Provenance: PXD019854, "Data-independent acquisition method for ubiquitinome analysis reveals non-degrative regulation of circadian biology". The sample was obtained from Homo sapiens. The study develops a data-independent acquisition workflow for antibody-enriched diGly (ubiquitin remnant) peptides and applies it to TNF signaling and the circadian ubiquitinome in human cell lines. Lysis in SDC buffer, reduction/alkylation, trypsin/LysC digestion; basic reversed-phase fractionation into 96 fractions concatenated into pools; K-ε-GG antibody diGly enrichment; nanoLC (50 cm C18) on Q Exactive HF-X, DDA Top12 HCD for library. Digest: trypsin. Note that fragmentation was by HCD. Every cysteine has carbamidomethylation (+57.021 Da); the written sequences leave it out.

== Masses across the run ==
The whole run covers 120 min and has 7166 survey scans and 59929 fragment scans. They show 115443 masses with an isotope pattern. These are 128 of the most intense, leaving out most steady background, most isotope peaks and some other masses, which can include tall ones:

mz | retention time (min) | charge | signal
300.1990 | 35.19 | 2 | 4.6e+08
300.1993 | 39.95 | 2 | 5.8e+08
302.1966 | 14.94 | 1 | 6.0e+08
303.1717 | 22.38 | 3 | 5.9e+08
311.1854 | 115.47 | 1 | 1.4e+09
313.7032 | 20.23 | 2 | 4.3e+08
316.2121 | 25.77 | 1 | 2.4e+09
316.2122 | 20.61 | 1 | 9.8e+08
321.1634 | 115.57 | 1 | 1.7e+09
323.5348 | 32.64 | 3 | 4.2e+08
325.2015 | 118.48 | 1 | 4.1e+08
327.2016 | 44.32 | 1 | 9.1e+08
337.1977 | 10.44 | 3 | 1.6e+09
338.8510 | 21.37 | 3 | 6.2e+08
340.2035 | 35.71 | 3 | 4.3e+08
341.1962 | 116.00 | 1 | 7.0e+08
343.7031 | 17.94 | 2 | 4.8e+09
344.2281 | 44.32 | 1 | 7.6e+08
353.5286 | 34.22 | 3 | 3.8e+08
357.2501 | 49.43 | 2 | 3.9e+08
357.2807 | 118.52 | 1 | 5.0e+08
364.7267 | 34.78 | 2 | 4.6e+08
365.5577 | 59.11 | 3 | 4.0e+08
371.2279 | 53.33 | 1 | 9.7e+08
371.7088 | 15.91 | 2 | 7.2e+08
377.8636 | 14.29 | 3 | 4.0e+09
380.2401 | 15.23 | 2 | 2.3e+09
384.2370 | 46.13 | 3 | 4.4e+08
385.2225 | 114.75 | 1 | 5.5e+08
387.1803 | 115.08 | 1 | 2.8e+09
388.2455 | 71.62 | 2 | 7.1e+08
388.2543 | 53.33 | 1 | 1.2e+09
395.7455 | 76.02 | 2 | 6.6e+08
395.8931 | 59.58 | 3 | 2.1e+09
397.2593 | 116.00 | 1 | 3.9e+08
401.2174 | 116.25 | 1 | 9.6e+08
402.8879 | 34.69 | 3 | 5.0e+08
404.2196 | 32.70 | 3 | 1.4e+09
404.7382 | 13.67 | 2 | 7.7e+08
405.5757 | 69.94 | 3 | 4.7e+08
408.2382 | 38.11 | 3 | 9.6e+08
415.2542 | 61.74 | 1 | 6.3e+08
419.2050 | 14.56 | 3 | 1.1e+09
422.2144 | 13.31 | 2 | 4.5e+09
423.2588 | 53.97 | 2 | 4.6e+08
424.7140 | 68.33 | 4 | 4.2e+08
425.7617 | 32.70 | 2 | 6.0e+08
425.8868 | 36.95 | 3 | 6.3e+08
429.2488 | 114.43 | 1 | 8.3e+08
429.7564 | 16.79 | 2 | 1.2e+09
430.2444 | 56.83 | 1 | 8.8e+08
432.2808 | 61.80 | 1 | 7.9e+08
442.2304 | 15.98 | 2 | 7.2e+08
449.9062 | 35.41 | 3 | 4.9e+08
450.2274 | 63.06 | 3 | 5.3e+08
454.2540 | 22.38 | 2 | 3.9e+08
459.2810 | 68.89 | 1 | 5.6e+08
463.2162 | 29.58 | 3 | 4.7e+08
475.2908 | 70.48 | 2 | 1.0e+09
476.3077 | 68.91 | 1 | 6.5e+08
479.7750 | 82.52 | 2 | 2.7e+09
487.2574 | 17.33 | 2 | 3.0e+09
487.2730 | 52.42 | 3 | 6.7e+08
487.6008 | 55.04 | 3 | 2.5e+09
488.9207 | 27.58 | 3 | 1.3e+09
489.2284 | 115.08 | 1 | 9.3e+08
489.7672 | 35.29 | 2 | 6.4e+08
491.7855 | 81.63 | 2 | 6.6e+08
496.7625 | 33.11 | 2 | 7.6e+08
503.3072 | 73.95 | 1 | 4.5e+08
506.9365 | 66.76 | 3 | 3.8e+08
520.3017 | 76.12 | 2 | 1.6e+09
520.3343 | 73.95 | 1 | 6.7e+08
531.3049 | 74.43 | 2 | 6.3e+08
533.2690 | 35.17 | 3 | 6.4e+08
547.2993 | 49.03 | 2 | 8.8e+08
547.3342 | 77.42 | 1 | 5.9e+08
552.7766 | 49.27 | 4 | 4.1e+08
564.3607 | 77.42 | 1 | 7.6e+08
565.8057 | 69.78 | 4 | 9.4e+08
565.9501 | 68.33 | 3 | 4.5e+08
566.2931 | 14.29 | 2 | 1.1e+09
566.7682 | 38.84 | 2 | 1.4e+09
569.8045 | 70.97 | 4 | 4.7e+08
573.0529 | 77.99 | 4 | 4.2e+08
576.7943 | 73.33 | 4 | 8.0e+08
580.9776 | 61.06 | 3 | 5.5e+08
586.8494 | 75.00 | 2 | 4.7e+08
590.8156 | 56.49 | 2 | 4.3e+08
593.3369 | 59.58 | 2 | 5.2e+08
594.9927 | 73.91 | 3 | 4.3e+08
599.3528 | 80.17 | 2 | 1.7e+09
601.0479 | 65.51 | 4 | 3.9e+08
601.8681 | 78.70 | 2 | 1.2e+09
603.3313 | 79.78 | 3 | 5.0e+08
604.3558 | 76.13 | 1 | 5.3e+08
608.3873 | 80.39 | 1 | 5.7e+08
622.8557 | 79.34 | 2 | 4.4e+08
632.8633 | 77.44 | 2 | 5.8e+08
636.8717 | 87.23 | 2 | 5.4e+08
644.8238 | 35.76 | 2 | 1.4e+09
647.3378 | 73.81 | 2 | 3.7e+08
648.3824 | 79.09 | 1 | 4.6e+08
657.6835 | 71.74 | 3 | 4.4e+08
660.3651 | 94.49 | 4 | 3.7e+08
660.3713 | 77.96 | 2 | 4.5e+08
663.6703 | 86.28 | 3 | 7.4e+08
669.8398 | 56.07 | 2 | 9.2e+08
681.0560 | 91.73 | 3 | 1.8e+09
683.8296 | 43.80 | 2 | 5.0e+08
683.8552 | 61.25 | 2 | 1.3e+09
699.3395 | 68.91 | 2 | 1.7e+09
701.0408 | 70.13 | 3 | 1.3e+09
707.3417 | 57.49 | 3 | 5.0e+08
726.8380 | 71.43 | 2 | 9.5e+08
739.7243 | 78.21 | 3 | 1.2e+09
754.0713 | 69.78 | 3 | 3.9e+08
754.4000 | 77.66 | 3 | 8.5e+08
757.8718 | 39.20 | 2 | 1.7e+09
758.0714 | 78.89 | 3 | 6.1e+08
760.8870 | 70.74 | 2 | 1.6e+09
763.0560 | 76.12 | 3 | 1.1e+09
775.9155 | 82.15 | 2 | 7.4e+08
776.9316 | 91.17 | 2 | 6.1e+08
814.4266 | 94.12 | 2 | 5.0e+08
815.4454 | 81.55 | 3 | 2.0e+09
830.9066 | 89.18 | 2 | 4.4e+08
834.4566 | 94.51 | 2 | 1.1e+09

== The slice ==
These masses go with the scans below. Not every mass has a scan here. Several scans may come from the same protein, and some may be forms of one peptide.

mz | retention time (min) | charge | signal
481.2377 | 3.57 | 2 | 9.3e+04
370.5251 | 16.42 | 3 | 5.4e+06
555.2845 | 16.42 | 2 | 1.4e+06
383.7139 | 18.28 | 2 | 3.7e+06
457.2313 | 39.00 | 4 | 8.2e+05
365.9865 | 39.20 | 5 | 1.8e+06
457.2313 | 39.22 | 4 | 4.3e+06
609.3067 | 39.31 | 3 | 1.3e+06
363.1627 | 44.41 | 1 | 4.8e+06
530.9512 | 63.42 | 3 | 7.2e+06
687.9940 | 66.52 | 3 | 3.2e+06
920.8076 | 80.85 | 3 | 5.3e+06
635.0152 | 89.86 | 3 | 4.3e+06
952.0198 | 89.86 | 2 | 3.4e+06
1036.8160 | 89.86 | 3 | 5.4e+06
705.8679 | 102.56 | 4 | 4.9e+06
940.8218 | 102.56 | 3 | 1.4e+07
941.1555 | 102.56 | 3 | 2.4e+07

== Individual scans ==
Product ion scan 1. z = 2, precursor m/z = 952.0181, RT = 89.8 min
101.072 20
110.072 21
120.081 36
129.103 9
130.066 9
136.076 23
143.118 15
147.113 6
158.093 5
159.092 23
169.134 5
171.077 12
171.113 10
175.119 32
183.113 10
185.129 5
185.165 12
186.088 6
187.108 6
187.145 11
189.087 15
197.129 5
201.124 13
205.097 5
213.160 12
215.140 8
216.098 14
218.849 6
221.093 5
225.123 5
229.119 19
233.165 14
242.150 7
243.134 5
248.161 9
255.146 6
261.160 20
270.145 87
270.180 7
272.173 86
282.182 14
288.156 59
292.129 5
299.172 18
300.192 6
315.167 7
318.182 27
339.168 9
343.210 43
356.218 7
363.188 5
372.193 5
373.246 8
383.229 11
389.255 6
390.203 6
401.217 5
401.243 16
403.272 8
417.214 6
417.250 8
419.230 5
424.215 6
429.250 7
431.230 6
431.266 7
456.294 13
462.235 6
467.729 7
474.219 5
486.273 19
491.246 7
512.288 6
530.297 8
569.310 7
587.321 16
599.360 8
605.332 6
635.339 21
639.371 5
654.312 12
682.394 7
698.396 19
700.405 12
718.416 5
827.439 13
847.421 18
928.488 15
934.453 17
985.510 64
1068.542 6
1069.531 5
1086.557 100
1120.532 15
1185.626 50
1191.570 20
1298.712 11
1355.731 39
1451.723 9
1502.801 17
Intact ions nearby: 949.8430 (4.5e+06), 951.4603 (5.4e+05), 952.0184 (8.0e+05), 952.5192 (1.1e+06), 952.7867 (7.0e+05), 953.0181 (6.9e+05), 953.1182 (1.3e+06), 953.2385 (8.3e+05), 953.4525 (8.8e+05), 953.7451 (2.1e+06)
Candidates, best first:
1. TSVLFGLVTGTENQLAPR [near certain]
Fragment matches:
* 1086.557 = y10
* 270.145 = b3-H2O
* 272.173 = y2
* 985.510 = y9
* 288.156 = b3
* 1185.626 = y11
* 343.210 = y3
* 1355.731 = y13
* 120.081 = imm(F)
* 175.119 = y1
* 318.182 = internal LFG
* 101.072 = imm(Q)
* 261.160 = internal LF
* 698.396 = y6
* 1502.801 = y14
* 401.243 = b4
* 587.321 = b6-H2O
* 928.488 = y8
* 143.118 = internal GL-CO
* 189.087 = b2
* 282.182 = internal LAP
* 233.165 = internal LF-CO
* 201.124 = internal VT
* 456.294 = y4
* 827.439 = y7
* 213.160 = internal VL
* 700.405 = b7-H2O
* 171.077 = b2-H2O
* 185.165 = internal VL-CO
* 1298.712 = y12
* 383.229 = b4-H2O
* 171.113 = internal GL
* 183.113 = internal VT-H2O
* 373.246 = a4
* 530.297 = b5-H2O
* 417.250 = internal VLFG
* 242.150 = internal QL
* 431.266 = internal LFGL
* 270.180 = internal GLV
* 605.332 = b6
* 255.146 = y2-NH3
* 300.192 = internal SVL
* 1068.542 = y10-H2O
* 187.108 = internal SV
* 205.097 = internal FG
* 718.416 = b7
* 185.129 = internal LA
* 158.093 = y1-NH3
* 1069.531 = y10-NH3

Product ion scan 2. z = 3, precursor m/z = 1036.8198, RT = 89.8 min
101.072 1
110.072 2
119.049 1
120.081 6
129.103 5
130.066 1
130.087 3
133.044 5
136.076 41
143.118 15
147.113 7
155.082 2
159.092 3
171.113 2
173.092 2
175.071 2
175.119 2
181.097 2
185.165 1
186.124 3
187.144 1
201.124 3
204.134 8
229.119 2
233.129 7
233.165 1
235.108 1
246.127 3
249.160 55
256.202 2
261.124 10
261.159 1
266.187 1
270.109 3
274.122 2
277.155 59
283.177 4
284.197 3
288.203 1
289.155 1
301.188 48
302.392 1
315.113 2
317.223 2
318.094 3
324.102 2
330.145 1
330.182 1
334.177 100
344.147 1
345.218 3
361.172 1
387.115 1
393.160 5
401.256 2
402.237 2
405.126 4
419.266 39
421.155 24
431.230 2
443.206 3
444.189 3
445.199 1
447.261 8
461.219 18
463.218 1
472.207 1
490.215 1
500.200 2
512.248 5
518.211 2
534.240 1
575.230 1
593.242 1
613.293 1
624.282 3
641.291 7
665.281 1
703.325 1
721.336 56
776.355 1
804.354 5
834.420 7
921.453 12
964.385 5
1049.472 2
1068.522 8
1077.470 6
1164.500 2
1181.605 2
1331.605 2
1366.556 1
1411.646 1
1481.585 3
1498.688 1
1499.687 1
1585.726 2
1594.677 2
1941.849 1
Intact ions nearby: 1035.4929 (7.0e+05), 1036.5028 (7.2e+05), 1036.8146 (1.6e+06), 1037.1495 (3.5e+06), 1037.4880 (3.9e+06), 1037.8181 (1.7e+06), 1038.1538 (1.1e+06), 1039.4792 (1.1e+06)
Candidates, best first:
1. YLGIPGDK(gg)EYCISSDDLFSLPYCPGK [near certain]
Fragment matches:
* 334.177 = b3
* 277.155 = b2
* 721.336 = y6
* 249.160 = a2
* 301.188 = y3
* 136.076 = imm(Y)
* 419.266 = a4
* 421.155 = internal PYC
* 461.219 = y4
* 143.118 = internal LG-CO
* 921.453 = y8
* 261.124 = internal PY
* 204.134 = y2
* 447.261 = b4
* 1068.522 = y9
* 834.420 = y7
* 641.291 = internal PGDK(gg)E
* 147.113 = y1
* 233.129 = internal PY-CO
* 120.081 = imm(F)
* 512.248 = internal PGDK(gg)
* 804.354 = internal PGDK(gg)EY
* 129.103 = y1-H2O
* 133.044 = imm(C(cam))
* 283.177 = y3-H2O
* 405.126 = internal SSDD
* 443.206 = y4-H2O
* 444.189 = y4-NH3
* 201.124 = internal IS
* 624.282 = y5
* 246.127 = internal CI-CO
* 284.197 = internal LGI
* 186.124 = y2-H2O
* 318.094 = internal SDD
* 130.087 = y1-NH3
* 270.109 = internal PGD
* 518.211 = internal PYCP
* 1331.605 = y22²⁺
* 229.119 = internal DL
* 155.082 = internal PG
* 274.122 = internal CI
* 175.071 = internal SS
* 1585.726 = y14
* 315.113 = internal CPG
* 324.102 = internal YC
* 1181.605 = y10
* 171.113 = internal LG
* 534.240 = internal LPYC
* 261.159 = internal LF
* 575.230 = internal PYCPG
* 463.218 = internal DLFS
* 344.147 = internal DDL
* 235.108 = internal FS
* 361.172 = y6²⁺
* 233.165 = internal LF-CO
* 1499.687 = y13 M+1
* 1498.688 = y13

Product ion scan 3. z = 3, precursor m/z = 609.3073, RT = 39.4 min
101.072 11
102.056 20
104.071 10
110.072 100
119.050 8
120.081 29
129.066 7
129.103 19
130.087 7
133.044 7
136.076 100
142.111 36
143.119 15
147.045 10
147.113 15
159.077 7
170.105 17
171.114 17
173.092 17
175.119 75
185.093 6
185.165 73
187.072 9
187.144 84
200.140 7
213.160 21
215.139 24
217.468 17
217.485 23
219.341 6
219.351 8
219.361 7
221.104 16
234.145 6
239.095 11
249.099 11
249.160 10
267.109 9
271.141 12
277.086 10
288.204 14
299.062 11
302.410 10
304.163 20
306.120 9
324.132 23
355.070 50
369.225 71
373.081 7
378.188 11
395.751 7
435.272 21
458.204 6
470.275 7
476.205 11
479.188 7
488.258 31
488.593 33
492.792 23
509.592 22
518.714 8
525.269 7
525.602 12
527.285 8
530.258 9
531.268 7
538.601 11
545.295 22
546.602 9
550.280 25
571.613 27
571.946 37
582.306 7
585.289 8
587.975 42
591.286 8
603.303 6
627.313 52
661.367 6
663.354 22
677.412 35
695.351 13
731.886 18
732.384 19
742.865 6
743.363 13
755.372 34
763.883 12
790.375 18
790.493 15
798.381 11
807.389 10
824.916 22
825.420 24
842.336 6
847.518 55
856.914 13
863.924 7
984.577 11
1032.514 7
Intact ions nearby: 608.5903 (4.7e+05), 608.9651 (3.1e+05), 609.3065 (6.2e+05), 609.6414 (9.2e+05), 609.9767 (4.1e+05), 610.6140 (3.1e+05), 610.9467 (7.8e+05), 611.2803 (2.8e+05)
Candidates, best first:
1. IGEHM(ox)EEHGIK(gg)FIR [near certain]
Fragment matches:
* 110.072 = imm(H)
* 175.119 = y1
* 847.518 = y6
* 587.975 = p-CH4SO³⁺
* 571.946 = y13³⁺ M+1
* 677.412 = y4
* 755.372 = y11-NH3²⁺
* 120.081 = imm(F)
* 571.613 = y13³⁺
* 825.420 = y13-CH4SO²⁺ M+1
* 324.132 = internal GEH
* 492.792 = y7²⁺
* 663.354 = y10-CH4SO²⁺
* 824.916 = y13-CH4SO²⁺
* 509.592 = y11³⁺
* 435.272 = y3
* 102.056 = imm(E)
* 732.384 = y11-CH4SO²⁺ M+1
* 731.886 = y11-CH4SO²⁺
* 171.114 = b2
* 790.493 = y5
* 143.119 = a2
* 288.204 = y2
* 695.351 = y10²⁺
* 856.914 = y13²⁺
* 763.883 = y11²⁺
* 984.577 = y7
* 306.120 = internal GEH-H2O
* 518.714 = b9²⁺
* 395.751 = y5²⁺
* 842.336 = b7
* 603.303 = p-H2O³⁺

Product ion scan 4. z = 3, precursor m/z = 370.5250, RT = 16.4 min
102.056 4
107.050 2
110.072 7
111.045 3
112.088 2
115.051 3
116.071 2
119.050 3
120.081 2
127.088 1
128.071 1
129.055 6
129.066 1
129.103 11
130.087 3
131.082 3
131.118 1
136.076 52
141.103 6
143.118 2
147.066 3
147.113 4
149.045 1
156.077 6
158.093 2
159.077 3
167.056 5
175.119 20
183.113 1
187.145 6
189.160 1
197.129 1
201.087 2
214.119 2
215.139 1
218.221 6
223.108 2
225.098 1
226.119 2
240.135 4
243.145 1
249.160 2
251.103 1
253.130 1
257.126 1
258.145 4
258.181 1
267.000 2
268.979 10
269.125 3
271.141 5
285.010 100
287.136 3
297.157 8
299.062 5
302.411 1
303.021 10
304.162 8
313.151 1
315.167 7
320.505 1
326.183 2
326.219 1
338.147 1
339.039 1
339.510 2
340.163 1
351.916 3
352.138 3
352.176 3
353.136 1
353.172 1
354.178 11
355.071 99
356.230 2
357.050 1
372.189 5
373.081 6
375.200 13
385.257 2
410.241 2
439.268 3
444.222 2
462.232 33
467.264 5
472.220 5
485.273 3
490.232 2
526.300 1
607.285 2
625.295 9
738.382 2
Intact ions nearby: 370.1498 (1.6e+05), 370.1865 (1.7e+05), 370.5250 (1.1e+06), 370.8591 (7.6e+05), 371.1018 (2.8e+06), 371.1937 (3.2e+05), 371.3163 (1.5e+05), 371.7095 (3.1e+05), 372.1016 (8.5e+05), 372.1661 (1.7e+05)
Candidates, best first:
1. EK(gg)IYSAER [near certain]
Fragment matches:
* 136.076 = imm(Y)
* 462.232 = y4
* 175.119 = y1
* 375.200 = y3
* 354.178 = b2-H2O
* 625.295 = y5
* 304.162 = y2
* 467.264 = b3-H2O
* 372.189 = b2
* 102.056 = a1
* 485.273 = b3
* 287.136 = y2-NH3
* 607.285 = y5-H2O
* 444.222 = y4-H2O
* 158.093 = y1-NH3
* 112.088 = imm(R-NH3)
* 223.108 = y4-NH3²⁺
* 738.382 = y6
* 313.151 = y5²⁺

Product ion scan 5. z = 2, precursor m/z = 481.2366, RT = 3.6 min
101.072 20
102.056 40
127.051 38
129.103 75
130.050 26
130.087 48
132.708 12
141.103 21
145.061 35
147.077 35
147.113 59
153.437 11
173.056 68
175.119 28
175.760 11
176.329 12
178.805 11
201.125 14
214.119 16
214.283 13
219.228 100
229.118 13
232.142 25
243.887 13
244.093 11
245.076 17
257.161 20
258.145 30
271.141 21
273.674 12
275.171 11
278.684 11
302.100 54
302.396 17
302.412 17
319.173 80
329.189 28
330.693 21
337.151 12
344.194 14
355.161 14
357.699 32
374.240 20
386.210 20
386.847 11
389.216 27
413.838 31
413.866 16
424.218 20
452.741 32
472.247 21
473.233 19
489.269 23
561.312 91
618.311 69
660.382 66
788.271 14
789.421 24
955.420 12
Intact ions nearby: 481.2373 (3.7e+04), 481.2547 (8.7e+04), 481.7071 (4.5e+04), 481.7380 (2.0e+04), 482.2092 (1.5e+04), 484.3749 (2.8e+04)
Candidates, best first:
1. GDEVK(gg)SGR [likely]
Fragment matches:
* 561.312 = y4
* 319.173 = y3
* 173.056 = b2
* 660.382 = y5
* 302.100 = b3
* 102.056 = imm(E)
* 145.061 = a2
* 175.119 = y1
* 232.142 = y2
* 789.421 = y6
* 330.693 = y5²⁺
* 386.210 = y6-H2O²⁺

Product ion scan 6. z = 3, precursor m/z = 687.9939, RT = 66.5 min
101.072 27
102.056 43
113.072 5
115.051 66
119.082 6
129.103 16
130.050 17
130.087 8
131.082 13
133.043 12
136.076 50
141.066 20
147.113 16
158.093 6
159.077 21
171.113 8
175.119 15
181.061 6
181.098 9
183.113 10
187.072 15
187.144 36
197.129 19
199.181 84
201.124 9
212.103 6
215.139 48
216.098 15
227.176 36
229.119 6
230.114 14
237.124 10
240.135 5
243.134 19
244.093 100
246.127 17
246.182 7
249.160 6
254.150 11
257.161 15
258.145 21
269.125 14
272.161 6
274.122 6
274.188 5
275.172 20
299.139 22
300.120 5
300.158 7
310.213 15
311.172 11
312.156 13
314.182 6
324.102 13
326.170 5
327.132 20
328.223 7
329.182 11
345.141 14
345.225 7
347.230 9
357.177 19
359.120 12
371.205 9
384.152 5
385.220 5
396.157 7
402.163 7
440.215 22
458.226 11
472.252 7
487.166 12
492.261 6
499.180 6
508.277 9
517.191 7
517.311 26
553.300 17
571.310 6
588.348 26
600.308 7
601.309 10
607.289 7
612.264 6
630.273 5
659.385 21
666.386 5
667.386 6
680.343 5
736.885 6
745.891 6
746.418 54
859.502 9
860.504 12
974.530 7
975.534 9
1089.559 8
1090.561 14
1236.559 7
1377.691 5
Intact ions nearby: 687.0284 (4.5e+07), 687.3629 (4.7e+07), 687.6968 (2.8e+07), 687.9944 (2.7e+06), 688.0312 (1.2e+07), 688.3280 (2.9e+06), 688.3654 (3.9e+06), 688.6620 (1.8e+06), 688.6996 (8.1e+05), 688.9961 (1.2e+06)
Candidates, best first:
1. LLYYCIEEEK(gg)DM(ox)AVR [near certain]
Fragment matches:
* 199.181 = a2
* 136.076 = imm(Y)
* 102.056 = imm(E)
* 227.176 = b2
* 553.300 = b4
* 257.161 = y2-NH3
* 175.119 = y1
* 133.043 = imm(C(cam))
* 607.289 = y5
* 345.225 = y3
* 1236.559 = y9
* 158.093 = y1-NH3
* 492.261 = y4
* 274.188 = y2

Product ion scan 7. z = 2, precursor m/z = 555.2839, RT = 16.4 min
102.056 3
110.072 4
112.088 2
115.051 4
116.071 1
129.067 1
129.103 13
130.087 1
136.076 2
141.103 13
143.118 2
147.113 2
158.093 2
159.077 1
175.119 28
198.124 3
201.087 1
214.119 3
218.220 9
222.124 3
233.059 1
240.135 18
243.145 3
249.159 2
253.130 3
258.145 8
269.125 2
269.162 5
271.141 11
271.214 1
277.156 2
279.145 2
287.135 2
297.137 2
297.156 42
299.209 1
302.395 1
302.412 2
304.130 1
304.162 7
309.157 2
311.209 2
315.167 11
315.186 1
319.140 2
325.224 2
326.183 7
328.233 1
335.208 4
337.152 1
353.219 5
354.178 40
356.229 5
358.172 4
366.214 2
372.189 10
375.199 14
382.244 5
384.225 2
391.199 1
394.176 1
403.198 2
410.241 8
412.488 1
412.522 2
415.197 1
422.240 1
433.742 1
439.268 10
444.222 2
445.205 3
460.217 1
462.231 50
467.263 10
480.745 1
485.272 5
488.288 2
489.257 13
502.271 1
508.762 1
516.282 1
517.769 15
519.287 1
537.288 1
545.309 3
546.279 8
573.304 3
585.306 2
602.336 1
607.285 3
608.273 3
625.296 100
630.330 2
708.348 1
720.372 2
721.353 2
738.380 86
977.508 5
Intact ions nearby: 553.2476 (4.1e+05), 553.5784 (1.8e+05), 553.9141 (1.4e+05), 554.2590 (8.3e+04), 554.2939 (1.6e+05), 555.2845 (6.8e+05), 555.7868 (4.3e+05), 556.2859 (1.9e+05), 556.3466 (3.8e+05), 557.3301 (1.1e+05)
The same neutral mass as scan 4, at another charge and at about the same time. Recurring here: scan 4's b2, b3, y1, y2, y3, y4, y5 and y6.
Candidates, best first:
1. EK(gg)IYSAER [near certain]
Fragment matches:
* 625.296 = y5
* 738.380 = y6
* 462.231 = y4
* 354.178 = b2-H2O
* 175.119 = y1
* 375.199 = y3
* 467.263 = b3-H2O
* 372.189 = b2
* 546.279 = p-H2O²⁺
* 304.162 = y2
* 356.229 = internal K(gg)I
* 485.272 = b3
* 358.172 = y3-NH3
* 607.285 = y5-H2O
* 445.205 = y4-NH3
* 608.273 = y5-NH3
* 102.056 = a1
* 444.222 = y4-H2O
* 287.135 = y2-NH3
* 136.076 = imm(Y)
* 721.353 = y6-NH3
* 158.093 = y1-NH3
* 112.088 = imm(R-NH3)
* 720.372 = y6-H2O
* 249.159 = internal IY-CO
* 277.156 = internal IY
* 630.330 = b4-H2O
* 159.077 = internal SA
* 328.233 = internal K(gg)I-CO
* 201.087 = internal AE

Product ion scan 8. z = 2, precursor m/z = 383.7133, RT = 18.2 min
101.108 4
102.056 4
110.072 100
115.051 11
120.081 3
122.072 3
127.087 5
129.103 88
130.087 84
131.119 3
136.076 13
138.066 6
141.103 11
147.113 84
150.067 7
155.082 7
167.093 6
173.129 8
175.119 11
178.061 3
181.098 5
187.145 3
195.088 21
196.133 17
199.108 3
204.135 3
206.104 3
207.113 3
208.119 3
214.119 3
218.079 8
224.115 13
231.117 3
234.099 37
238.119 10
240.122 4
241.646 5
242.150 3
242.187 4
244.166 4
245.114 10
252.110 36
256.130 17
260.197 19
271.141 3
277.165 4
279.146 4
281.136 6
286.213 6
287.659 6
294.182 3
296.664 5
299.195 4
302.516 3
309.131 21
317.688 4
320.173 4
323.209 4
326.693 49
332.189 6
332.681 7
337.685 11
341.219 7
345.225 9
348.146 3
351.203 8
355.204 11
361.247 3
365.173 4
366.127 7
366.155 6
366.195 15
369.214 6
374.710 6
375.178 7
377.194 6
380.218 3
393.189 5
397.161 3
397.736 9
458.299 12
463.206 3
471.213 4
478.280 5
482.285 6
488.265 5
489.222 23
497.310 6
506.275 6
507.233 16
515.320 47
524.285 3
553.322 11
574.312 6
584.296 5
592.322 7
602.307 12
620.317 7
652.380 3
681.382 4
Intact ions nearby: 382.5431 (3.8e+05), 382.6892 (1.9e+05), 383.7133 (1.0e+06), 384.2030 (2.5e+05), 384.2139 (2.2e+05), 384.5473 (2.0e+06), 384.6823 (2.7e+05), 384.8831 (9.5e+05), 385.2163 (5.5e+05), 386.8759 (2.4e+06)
Candidates, best first:
1. GGHGPTLK [near certain]
Fragment matches:
* 110.072 = imm(H)
* 129.103 = y1-H2O
* 147.113 = y1
* 130.087 = y1-NH3
* 326.693 = y6²⁺
* 515.320 = y5
* 234.099 = b3-H2O
* 252.110 = b3
* 489.222 = b6-H2O
* 309.131 = b4
* 195.088 = internal GH
* 260.197 = y2
* 256.130 = internal GPT
* 507.233 = b6
* 224.115 = a3
* 458.299 = y4
* 602.307 = b7-H2O
* 115.051 = b2
* 355.204 = y7²⁺
* 245.114 = b6-H2O²⁺
* 238.119 = internal GPT-H2O
* 620.317 = b7
* 592.322 = a7
* 155.082 = internal GP
* 497.310 = y5-H2O
* 374.710 = p-H2O²⁺
* 369.214 = internal GPTL
* 167.093 = internal GH-CO
* 281.136 = a4
* 127.087 = internal GP-CO
* 393.189 = internal HGPT
* 181.098 = internal PT-H2O
* 101.108 = imm(K)
* 242.187 = y2-H2O
* 317.688 = y6-H2O²⁺
* 199.108 = internal PT
* 361.247 = y3
* 652.380 = y6

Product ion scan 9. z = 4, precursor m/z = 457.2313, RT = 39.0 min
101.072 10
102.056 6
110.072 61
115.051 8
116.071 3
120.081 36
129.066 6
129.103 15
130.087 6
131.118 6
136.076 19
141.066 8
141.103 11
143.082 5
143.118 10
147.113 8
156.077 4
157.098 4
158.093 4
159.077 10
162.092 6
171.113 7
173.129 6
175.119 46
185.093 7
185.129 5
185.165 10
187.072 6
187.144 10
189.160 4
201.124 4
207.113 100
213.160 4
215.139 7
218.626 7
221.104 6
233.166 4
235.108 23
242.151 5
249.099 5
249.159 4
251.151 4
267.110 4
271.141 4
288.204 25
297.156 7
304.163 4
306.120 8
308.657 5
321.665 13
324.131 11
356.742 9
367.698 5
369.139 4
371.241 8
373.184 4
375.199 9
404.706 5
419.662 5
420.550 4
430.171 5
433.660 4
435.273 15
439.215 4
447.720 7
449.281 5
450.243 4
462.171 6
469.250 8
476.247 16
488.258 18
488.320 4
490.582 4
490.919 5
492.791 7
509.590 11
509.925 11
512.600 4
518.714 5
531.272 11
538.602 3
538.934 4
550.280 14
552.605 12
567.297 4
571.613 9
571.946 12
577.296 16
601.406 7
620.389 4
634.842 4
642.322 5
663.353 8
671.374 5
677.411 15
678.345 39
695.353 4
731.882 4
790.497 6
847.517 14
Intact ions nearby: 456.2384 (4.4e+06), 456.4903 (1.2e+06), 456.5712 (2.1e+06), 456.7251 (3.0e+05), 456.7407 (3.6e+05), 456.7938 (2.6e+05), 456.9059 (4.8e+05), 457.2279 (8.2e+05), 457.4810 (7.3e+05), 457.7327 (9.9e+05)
The same neutral mass as scan 3, at another charge and at about the same time. Shared peaks include that scan's y3, y4, y5, y6, y7²⁺, y10²⁺, y11³⁺ and y13³⁺.
Candidates, best first:
1. IGEHM(ox)EEHGIK(gg)FIR [near certain]
Fragment matches:
* 110.072 = imm(H)
* 175.119 = y1
* 120.081 = imm(F)
* 288.204 = y2
* 677.411 = y4
* 435.273 = y3
* 847.517 = y6
* 571.946 = y13³⁺ M+1
* 552.605 = y12³⁺
* 509.925 = y11³⁺ M+1
* 324.131 = internal GEH
* 509.590 = y11³⁺
* 143.118 = a2
* 571.613 = y13³⁺
* 306.120 = internal GEH-H2O
* 663.353 = y10-CH4SO²⁺
* 492.791 = y7²⁺
* 171.113 = b2
* 102.056 = imm(E)
* 790.497 = y5
* 518.714 = b9²⁺
* 158.093 = y1-NH3
* 695.353 = y10²⁺

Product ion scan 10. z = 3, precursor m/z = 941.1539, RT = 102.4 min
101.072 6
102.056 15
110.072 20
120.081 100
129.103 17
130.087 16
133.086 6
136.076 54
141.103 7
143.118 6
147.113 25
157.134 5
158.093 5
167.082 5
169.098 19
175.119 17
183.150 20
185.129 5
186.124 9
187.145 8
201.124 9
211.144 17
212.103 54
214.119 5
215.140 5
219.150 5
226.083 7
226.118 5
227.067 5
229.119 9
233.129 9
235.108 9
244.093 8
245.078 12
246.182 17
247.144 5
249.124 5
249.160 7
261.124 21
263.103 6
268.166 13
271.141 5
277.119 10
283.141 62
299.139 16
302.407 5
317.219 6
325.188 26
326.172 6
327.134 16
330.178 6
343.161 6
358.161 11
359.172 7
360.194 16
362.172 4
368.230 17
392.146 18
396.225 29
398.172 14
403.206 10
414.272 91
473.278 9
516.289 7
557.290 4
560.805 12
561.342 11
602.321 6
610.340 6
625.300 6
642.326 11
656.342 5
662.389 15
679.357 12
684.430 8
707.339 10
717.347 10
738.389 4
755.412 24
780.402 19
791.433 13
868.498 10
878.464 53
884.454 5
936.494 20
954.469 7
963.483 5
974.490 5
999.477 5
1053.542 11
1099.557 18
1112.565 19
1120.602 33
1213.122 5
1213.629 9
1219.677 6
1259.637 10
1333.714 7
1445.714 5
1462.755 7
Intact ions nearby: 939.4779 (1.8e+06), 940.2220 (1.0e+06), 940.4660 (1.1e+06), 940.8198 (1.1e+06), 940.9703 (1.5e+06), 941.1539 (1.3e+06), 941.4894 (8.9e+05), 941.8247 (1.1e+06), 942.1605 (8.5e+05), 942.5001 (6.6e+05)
Candidates, best first:
1. IPNAPYVLEDFVENVK(gg)SETFPAVK at M+1 [near certain]
Fragment matches:
* 120.081 = imm(F)
* 414.272 = y4
* 283.141 = internal PNA
* 136.076 = imm(Y)
* 212.103 = internal PN
* 878.464 = y8
* 1120.602 = y9
* 396.225 = b4
* 325.188 = b3
* 147.113 = y1
* 755.412 = b7
* 261.124 = internal PY
* 183.150 = a2
* 1112.565 = b10
* 169.098 = internal AP
* 392.146 = internal EDF
* 129.103 = y1-H2O
* 246.182 = y2
* 368.230 = a4
* 211.144 = b2
* 130.087 = y1-NH3
* 360.194 = internal PYV
* 662.389 = y6
* 102.056 = imm(E)
* 791.433 = y7
* 268.166 = internal PAV
* 245.078 = internal ED
* 560.805 = y9²⁺
* 358.161 = internal LED
* 642.326 = internal PNAPYV
* 561.342 = y5
* 868.498 = b8
* 1259.637 = b11
* 717.347 = internal PYVLED
* 201.124 = internal VE-CO
* 229.119 = internal VE
* 235.108 = internal DF-CO
* 1213.629 = y20²⁺ M+1
* 233.129 = internal PY-CO
* 186.124 = internal NV-CO
* 473.278 = internal PYVL
* 244.093 = internal EN
* 1462.755 = y12
* 141.103 = internal AP-CO
* 226.083 = internal EN-H2O
* 1333.714 = y11
* 330.178 = internal K(gg)S
* 317.219 = y3
* 610.340 = y10²⁺
* 1219.677 = y10
* 343.161 = internal VEN
* 602.321 = internal PYVLE
* 263.103 = internal DF
* 656.342 = b6
* 227.067 = internal ED-H2O
* 219.150 = internal FV-CO
* 247.144 = internal FV
* 963.483 = b16-NH3²⁺
* 1213.122 = y20²⁺
* 214.119 = internal NV
* 249.124 = internal TF
* 362.172 = internal DFV
* 738.389 = b7-NH3

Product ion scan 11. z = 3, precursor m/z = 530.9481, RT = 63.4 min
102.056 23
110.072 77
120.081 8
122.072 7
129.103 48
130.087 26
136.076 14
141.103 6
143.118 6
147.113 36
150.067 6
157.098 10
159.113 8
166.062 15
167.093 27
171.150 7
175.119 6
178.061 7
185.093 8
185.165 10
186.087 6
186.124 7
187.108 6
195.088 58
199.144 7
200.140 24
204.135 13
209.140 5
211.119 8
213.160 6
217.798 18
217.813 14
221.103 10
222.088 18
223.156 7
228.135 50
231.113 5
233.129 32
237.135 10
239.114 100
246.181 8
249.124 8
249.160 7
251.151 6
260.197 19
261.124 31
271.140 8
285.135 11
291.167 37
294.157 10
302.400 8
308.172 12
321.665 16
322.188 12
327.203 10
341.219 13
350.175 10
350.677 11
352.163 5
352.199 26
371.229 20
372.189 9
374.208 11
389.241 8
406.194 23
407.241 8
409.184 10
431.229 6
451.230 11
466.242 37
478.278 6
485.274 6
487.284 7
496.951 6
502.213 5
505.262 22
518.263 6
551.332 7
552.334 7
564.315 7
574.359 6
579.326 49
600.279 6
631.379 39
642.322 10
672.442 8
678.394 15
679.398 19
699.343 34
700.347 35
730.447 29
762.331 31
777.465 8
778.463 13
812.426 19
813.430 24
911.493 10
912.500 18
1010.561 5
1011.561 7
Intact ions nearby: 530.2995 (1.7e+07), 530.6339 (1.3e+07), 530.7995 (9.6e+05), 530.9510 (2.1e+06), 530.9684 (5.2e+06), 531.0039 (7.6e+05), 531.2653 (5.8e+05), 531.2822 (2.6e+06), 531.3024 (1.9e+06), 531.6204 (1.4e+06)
Candidates, best first:
1. PYLGSEDVVK(gg)ELK [very likely]
Fragment matches:
* 129.103 = y1-H2O
* 631.379 = y4
* 147.113 = y1
* 233.129 = a2
* 762.331 = b7
* 261.124 = b2
* 730.447 = y5
* 130.087 = y1-NH3
* 102.056 = imm(E)
* 371.229 = y3-H2O
* 260.197 = y2
* 136.076 = imm(Y)
* 374.208 = b3
* 389.241 = y3
* 431.229 = b4
* 518.263 = b5

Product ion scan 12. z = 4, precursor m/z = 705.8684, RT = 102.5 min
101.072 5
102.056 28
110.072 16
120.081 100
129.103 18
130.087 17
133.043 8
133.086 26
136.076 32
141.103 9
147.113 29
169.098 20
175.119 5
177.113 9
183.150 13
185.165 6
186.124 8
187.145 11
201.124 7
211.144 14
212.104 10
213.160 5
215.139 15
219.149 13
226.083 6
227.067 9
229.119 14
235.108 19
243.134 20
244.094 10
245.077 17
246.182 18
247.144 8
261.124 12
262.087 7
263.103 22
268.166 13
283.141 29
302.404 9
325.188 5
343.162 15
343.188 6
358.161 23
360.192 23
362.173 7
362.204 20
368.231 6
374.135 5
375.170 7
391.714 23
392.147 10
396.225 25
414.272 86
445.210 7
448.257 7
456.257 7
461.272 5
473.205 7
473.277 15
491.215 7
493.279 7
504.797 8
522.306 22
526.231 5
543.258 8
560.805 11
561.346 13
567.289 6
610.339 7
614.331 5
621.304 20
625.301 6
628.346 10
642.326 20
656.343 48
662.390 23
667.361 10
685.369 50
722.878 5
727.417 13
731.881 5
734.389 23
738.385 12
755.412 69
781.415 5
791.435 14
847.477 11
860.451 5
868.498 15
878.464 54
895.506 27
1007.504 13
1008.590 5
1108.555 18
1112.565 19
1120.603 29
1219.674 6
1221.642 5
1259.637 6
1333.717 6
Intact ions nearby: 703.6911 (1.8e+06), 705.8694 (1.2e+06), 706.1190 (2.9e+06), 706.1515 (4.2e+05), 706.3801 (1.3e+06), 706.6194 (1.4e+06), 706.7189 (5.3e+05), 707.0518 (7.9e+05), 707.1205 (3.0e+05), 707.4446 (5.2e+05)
Candidates, best first:
1. IPNAPYVLEDFVENVK(gg)SETFPAVK [near certain]
Fragment matches:
* 120.081 = imm(F)
* 414.272 = y4
* 755.412 = b7
* 878.464 = y8
* 656.343 = b6
* 136.076 = imm(Y)
* 1120.603 = y9
* 283.141 = internal PNA
* 147.113 = y1
* 102.056 = imm(E)
* 396.225 = b4
* 662.390 = y6
* 360.192 = internal PYV
* 358.161 = internal LED
* 263.103 = internal DF
* 169.098 = internal AP
* 642.326 = internal PNAPYV
* 243.134 = internal LE
* 1112.565 = b10
* 235.108 = internal DF-CO
* 246.182 = y2
* 129.103 = y1-H2O
* 130.087 = y1-NH3
* 245.077 = internal ED
* 215.139 = internal LE-CO
* 868.498 = b8
* 343.162 = internal VEN
* 473.277 = internal PYVL
* 229.119 = internal VE
* 791.435 = y7
* 211.144 = b2
* 183.150 = a2
* 268.166 = internal PAV
* 561.346 = y5
* 727.417 = a7
* 219.149 = internal FV-CO
* 261.124 = internal PY
* 738.385 = b7-NH3
* 560.805 = y9²⁺
* 392.147 = internal EDF
* 667.361 = y11²⁺
* 212.104 = internal PN
* 628.346 = a6
* 244.094 = internal EN
* 227.067 = internal ED-H2O
* 141.103 = internal AP-CO
* 543.258 = internal PNAPY
* 247.144 = internal FV
* 362.173 = internal DFV
* 493.279 = b5
* 456.257 = internal NVK(gg)
* 610.339 = y10²⁺
* 491.215 = internal EDFV
* 201.124 = internal VE-CO
* 185.165 = internal VL-CO
* 368.231 = a4
* 1333.717 = y11
* 1259.637 = b11
* 1219.674 = y10
* 226.083 = internal EN-H2O
* 325.188 = b3
* 722.878 = y12-H2O²⁺
* 781.415 = y13²⁺
* 860.451 = y8-H2O
* 374.135 = internal EDF-H2O
* 731.881 = y12²⁺
* 213.160 = internal VL
Likely also present: HSLALYPLITCLLCVSQK, 3+, precursor 706.05. Ions: y3 362.204, y4 461.272, b5 522.306, y5 621.304, b6 685.369, y6 734.389, y7 847.477, b8 895.506, y8 1007.504, b9 1008.590, y9 1108.555, y10 1221.642

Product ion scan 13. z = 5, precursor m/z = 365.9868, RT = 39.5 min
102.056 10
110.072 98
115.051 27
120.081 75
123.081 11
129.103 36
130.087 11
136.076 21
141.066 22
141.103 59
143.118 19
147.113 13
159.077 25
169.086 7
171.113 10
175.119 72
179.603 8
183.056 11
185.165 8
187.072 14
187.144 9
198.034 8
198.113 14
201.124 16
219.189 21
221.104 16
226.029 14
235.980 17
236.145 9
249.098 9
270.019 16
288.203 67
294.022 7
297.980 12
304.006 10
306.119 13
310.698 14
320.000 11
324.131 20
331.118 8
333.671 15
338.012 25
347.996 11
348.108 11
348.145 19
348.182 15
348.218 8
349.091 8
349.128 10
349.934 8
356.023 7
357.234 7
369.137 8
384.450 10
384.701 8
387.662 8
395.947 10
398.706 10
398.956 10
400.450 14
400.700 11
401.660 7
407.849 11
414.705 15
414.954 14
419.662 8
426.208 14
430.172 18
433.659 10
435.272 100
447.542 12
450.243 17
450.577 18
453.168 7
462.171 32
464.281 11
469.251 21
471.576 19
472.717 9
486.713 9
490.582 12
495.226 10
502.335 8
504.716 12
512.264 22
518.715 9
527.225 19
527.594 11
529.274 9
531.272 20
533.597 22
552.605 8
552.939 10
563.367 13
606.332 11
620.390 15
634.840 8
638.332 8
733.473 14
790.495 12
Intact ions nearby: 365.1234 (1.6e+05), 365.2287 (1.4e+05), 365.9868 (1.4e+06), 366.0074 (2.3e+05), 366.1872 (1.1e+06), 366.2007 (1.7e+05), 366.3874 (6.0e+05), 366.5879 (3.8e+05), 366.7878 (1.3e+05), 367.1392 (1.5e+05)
Same neutral mass as scan 9, at another charge. Shared peaks include that scan's b2, b9²⁺, y1, y2, y3, y5 and y12³⁺.
Candidates, best first:
1. IGEHM(ox)EEHGIK(gg)FIR [very likely]
Fragment matches:
* 435.272 = y3
* 110.072 = imm(H)
* 120.081 = imm(F)
* 175.119 = y1
* 288.203 = y2
* 324.131 = internal GEH
* 348.145 = b6-H2O²⁺
* 143.118 = a2
* 306.119 = internal GEH-H2O
* 790.495 = y5
* 171.113 = b2
* 552.939 = y12³⁺ M+1
* 102.056 = imm(E)
* 518.715 = b9²⁺
* 552.605 = y12³⁺

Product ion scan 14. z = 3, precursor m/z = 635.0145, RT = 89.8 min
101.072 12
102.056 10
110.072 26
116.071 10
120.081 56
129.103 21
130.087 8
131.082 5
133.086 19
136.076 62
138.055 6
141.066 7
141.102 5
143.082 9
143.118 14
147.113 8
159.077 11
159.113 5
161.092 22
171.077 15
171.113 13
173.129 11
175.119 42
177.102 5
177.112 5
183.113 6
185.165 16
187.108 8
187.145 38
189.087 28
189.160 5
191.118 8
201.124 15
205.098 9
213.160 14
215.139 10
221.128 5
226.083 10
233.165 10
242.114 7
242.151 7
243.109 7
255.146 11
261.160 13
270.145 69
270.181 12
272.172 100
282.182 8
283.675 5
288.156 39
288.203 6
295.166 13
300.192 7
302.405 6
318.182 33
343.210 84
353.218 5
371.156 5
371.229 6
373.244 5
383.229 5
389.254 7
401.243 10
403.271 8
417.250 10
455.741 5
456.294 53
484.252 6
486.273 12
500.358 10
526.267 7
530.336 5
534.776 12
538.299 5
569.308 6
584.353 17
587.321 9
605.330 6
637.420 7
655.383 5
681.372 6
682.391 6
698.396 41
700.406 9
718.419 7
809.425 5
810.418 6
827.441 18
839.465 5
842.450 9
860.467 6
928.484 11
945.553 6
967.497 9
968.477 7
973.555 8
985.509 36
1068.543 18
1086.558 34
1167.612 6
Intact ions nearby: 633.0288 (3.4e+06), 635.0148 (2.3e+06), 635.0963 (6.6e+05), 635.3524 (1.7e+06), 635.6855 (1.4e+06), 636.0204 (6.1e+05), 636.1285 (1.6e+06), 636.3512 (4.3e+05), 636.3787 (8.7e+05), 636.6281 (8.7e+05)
Same neutral mass as scan 1, at another charge and at about the same time. Recurring here: scan 1's y2, y3, y4, y6, y7, y8, y9 and y10.
Candidates, best first:
1. TSVLFGLVTGTENQLAPR [near certain]
Fragment matches:
* 272.172 = y2
* 343.210 = y3
* 270.145 = b3-H2O
* 120.081 = imm(F)
* 456.294 = y4
* 175.119 = y1
* 698.396 = y6
* 288.156 = b3
* 985.509 = y9
* 1086.558 = y10
* 318.182 = internal LFG
* 189.087 = b2
* 161.092 = a2
* 1068.543 = y10-H2O
* 827.441 = y7
* 584.353 = y5
* 185.165 = internal VL-CO
* 201.124 = internal VT
* 171.077 = b2-H2O
* 143.118 = internal GL-CO
* 213.160 = internal VL
* 171.113 = internal GL
* 261.160 = internal LF
* 101.072 = imm(Q)
* 534.776 = y10-H2O²⁺
* 270.181 = internal GLV
* 928.484 = y8
* 255.146 = y2-NH3
* 173.129 = internal VT-CO
* 159.077 = internal TG
* 102.056 = imm(E)
* 233.165 = internal LF-CO
* 417.250 = internal VLFG
* 401.243 = b4
* 700.406 = b7-H2O
* 205.098 = internal FG
* 967.497 = y9-H2O
* 587.321 = b6-H2O
* 187.108 = internal SV
* 282.182 = internal LAP
* 242.151 = internal QL
* 300.192 = internal SVL
* 243.109 = internal NQ
* 718.419 = b7
* 141.066 = internal TG-H2O
* 968.477 = y9-NH3
* 183.113 = internal VT-H2O
* 681.372 = y6-NH3
* 371.229 = internal GLVT
* 484.252 = y9-H2O²⁺
* 810.418 = y7-NH3
* 605.330 = b6
* 1167.612 = y11-H2O
* 809.425 = y7-H2O
* 131.082 = internal TG-CO
* 373.244 = a4
* 455.741 = y8-H2O²⁺
* 177.102 = internal FG-CO
* 383.229 = b4-H2O
* 159.113 = internal SV-CO

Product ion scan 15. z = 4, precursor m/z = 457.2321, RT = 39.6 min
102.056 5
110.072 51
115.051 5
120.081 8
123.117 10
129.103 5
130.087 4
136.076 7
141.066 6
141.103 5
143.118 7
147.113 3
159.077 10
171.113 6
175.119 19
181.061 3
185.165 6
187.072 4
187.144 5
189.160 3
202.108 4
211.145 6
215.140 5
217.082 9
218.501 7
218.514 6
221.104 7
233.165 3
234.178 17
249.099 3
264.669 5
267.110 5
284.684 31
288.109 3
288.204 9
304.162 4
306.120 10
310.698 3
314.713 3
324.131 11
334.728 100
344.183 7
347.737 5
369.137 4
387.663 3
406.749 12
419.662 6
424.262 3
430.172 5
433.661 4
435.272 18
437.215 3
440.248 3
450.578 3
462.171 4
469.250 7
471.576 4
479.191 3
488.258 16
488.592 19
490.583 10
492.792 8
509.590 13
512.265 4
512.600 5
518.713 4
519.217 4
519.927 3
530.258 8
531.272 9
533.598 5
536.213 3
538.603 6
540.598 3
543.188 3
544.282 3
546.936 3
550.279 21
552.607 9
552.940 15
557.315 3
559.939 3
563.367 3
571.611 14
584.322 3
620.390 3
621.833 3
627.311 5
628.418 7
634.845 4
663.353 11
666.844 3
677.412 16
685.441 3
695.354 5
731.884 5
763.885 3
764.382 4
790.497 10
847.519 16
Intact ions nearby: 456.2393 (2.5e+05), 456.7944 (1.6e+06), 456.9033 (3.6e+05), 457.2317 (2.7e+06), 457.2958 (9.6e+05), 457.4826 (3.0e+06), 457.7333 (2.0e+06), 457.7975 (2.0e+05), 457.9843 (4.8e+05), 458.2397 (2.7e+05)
Same neutral mass as scan 3, at another charge and at about the same time. The peaks in common include scan 3's y4, y5, y6, y7²⁺, y10²⁺, y11²⁺, y11³⁺ and y13³⁺.
Candidates, best first:
1. IGEHM(ox)EEHGIK(gg)FIR [near certain]
Fragment matches:
* 110.072 = imm(H)
* 175.119 = y1
* 435.272 = y3
* 677.412 = y4
* 847.519 = y6
* 552.940 = y12³⁺ M+1
* 571.611 = y13³⁺
* 509.590 = y11³⁺
* 663.353 = y10-CH4SO²⁺
* 324.131 = internal GEH
* 306.120 = internal GEH-H2O
* 790.497 = y5
* 552.607 = y12³⁺
* 288.204 = y2
* 120.081 = imm(F)
* 492.792 = y7²⁺
* 143.118 = a2
* 171.113 = b2
* 731.884 = y11-CH4SO²⁺
* 102.056 = imm(E)
* 695.354 = y10²⁺
* 519.217 = b9²⁺ M+1
* 764.382 = y11²⁺ M+1
* 518.713 = b9²⁺
* 424.262 = y6²⁺
* 763.885 = y11²⁺
* 437.215 = b4
* 543.188 = internal EHM(ox)E
* 557.315 = y8²⁺
* 621.833 = y9²⁺

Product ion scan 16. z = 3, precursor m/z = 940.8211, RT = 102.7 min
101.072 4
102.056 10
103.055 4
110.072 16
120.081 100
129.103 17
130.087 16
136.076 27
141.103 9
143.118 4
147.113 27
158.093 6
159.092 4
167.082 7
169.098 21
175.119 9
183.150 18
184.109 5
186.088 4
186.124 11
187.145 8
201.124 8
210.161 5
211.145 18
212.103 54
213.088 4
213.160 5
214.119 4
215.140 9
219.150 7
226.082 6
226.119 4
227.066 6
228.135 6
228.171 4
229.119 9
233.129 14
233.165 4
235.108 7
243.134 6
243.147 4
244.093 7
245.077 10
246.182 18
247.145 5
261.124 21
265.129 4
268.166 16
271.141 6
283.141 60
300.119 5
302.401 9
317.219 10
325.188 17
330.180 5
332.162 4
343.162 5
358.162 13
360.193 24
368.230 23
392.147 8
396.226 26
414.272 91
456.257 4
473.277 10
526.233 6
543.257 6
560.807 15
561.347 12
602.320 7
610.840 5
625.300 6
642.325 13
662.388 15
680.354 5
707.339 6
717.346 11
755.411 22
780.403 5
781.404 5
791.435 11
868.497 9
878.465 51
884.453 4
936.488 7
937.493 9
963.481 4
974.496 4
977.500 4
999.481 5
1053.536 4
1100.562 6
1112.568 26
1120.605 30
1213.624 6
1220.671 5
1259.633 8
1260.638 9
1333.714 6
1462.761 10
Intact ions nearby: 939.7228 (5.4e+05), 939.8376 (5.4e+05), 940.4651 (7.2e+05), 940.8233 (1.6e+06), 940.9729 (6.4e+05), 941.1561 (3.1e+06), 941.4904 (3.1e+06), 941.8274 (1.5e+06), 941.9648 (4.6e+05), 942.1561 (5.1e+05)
The same neutral mass as scan 12, at another charge and at about the same time. Shared peaks include scan 12's y4, y5, y6, y7, y8, y9, y9²⁺ and y11.
Candidates, best first:
1. IPNAPYVLEDFVENVK(gg)SETFPAVK [near certain]
Fragment matches:
* 120.081 = imm(F)
* 414.272 = y4
* 283.141 = internal PNA
* 212.103 = internal PN
* 878.465 = y8
* 1120.605 = y9
* 136.076 = imm(Y)
* 147.113 = y1
* 1112.568 = b10
* 396.226 = b4
* 360.193 = internal PYV
* 368.230 = a4
* 755.411 = b7
* 169.098 = internal AP
* 261.124 = internal PY
* 211.145 = b2
* 183.150 = a2
* 246.182 = y2
* 325.188 = b3
* 129.103 = y1-H2O
* 130.087 = y1-NH3
* 268.166 = internal PAV
* 662.388 = y6
* 560.807 = y9²⁺
* 233.129 = internal PY-CO
* 358.162 = internal LED
* 642.325 = internal PNAPYV
* 561.347 = y5
* 717.346 = internal PYVLED
* 186.124 = internal NV-CO
* 791.435 = y7
* 245.077 = internal ED
* 102.056 = imm(E)
* 473.277 = internal PYVL
* 1462.761 = y12
* 317.219 = y3
* 1260.638 = b11 M+1
* 229.119 = internal VE
* 141.103 = internal AP-CO
* 868.497 = b8
* 215.140 = internal LE-CO
* 1259.633 = b11
* 392.147 = internal EDF
* 201.124 = internal VE-CO
* 219.150 = internal FV-CO
* 244.093 = internal EN
* 602.320 = internal PYVLE
* 1333.714 = y11
* 543.257 = internal PNAPY
* 243.134 = internal LE
* 226.082 = internal EN-H2O
* 227.066 = internal ED-H2O
* 158.093 = internal NA-CO
* 343.162 = internal VEN
* 213.160 = internal VL
* 247.145 = internal FV
* 184.109 = internal PN-CO
* 330.180 = internal K(gg)S
* 228.171 = y2-H2O
* 186.088 = internal NA
* 963.481 = b16-NH3²⁺
* 214.119 = internal NV
* 332.162 = internal APY
* 456.257 = internal NVK(gg)

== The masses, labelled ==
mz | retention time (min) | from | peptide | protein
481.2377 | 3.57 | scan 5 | GDEVK(gg)SGR (uncertain) | COG1, if the peptide is right
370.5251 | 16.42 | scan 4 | EK(gg)IYSAER | TXNRD1
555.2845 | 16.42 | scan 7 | EK(gg)IYSAER | TXNRD1
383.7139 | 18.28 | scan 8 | GGHGPTLK | TXNRD1
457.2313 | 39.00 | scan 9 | IGEHM(ox)EEHGIK(gg)FIR | TXNRD1
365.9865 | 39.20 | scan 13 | IGEHM(ox)EEHGIK(gg)FIR | TXNRD1
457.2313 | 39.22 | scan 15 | IGEHM(ox)EEHGIK(gg)FIR | TXNRD1
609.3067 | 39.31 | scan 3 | IGEHM(ox)EEHGIK(gg)FIR | TXNRD1
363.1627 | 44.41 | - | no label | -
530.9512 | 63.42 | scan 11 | PYLGSEDVVK(gg)ELK | AP4B1
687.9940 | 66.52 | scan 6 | LLYYCIEEEK(gg)DM(ox)AVR | AP4B1
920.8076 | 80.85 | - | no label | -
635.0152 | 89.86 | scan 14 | TSVLFGLVTGTENQLAPR | COG1
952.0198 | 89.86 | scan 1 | TSVLFGLVTGTENQLAPR | COG1
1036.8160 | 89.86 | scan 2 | YLGIPGDK(gg)EYCISSDDLFSLPYCPGK | TXNRD1
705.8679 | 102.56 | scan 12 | IPNAPYVLEDFVENVK(gg)SETFPAVK | AP4B1
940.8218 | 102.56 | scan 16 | IPNAPYVLEDFVENVK(gg)SETFPAVK | AP4B1
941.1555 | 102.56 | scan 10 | IPNAPYVLEDFVENVK(gg)SETFPAVK at M+1 | AP4B1

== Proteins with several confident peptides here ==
- Scans 2, 3, 4, 7, 8, 9, 13 and 15: 4 peptides of Thioredoxin reductase 1, cytoplasmic (TXNRD1, Q16881). These scans cover residues 131-138, 299-306, 317-342 and 386-399 of its 649 residues.
- Scans 6, 10, 11, 12 and 16: 3 peptides of AP-4 complex subunit beta-1 (AP4B1, Q9Y6B7). These scans cover residues 2-14, 450-473 and 498-512 of its 739 residues.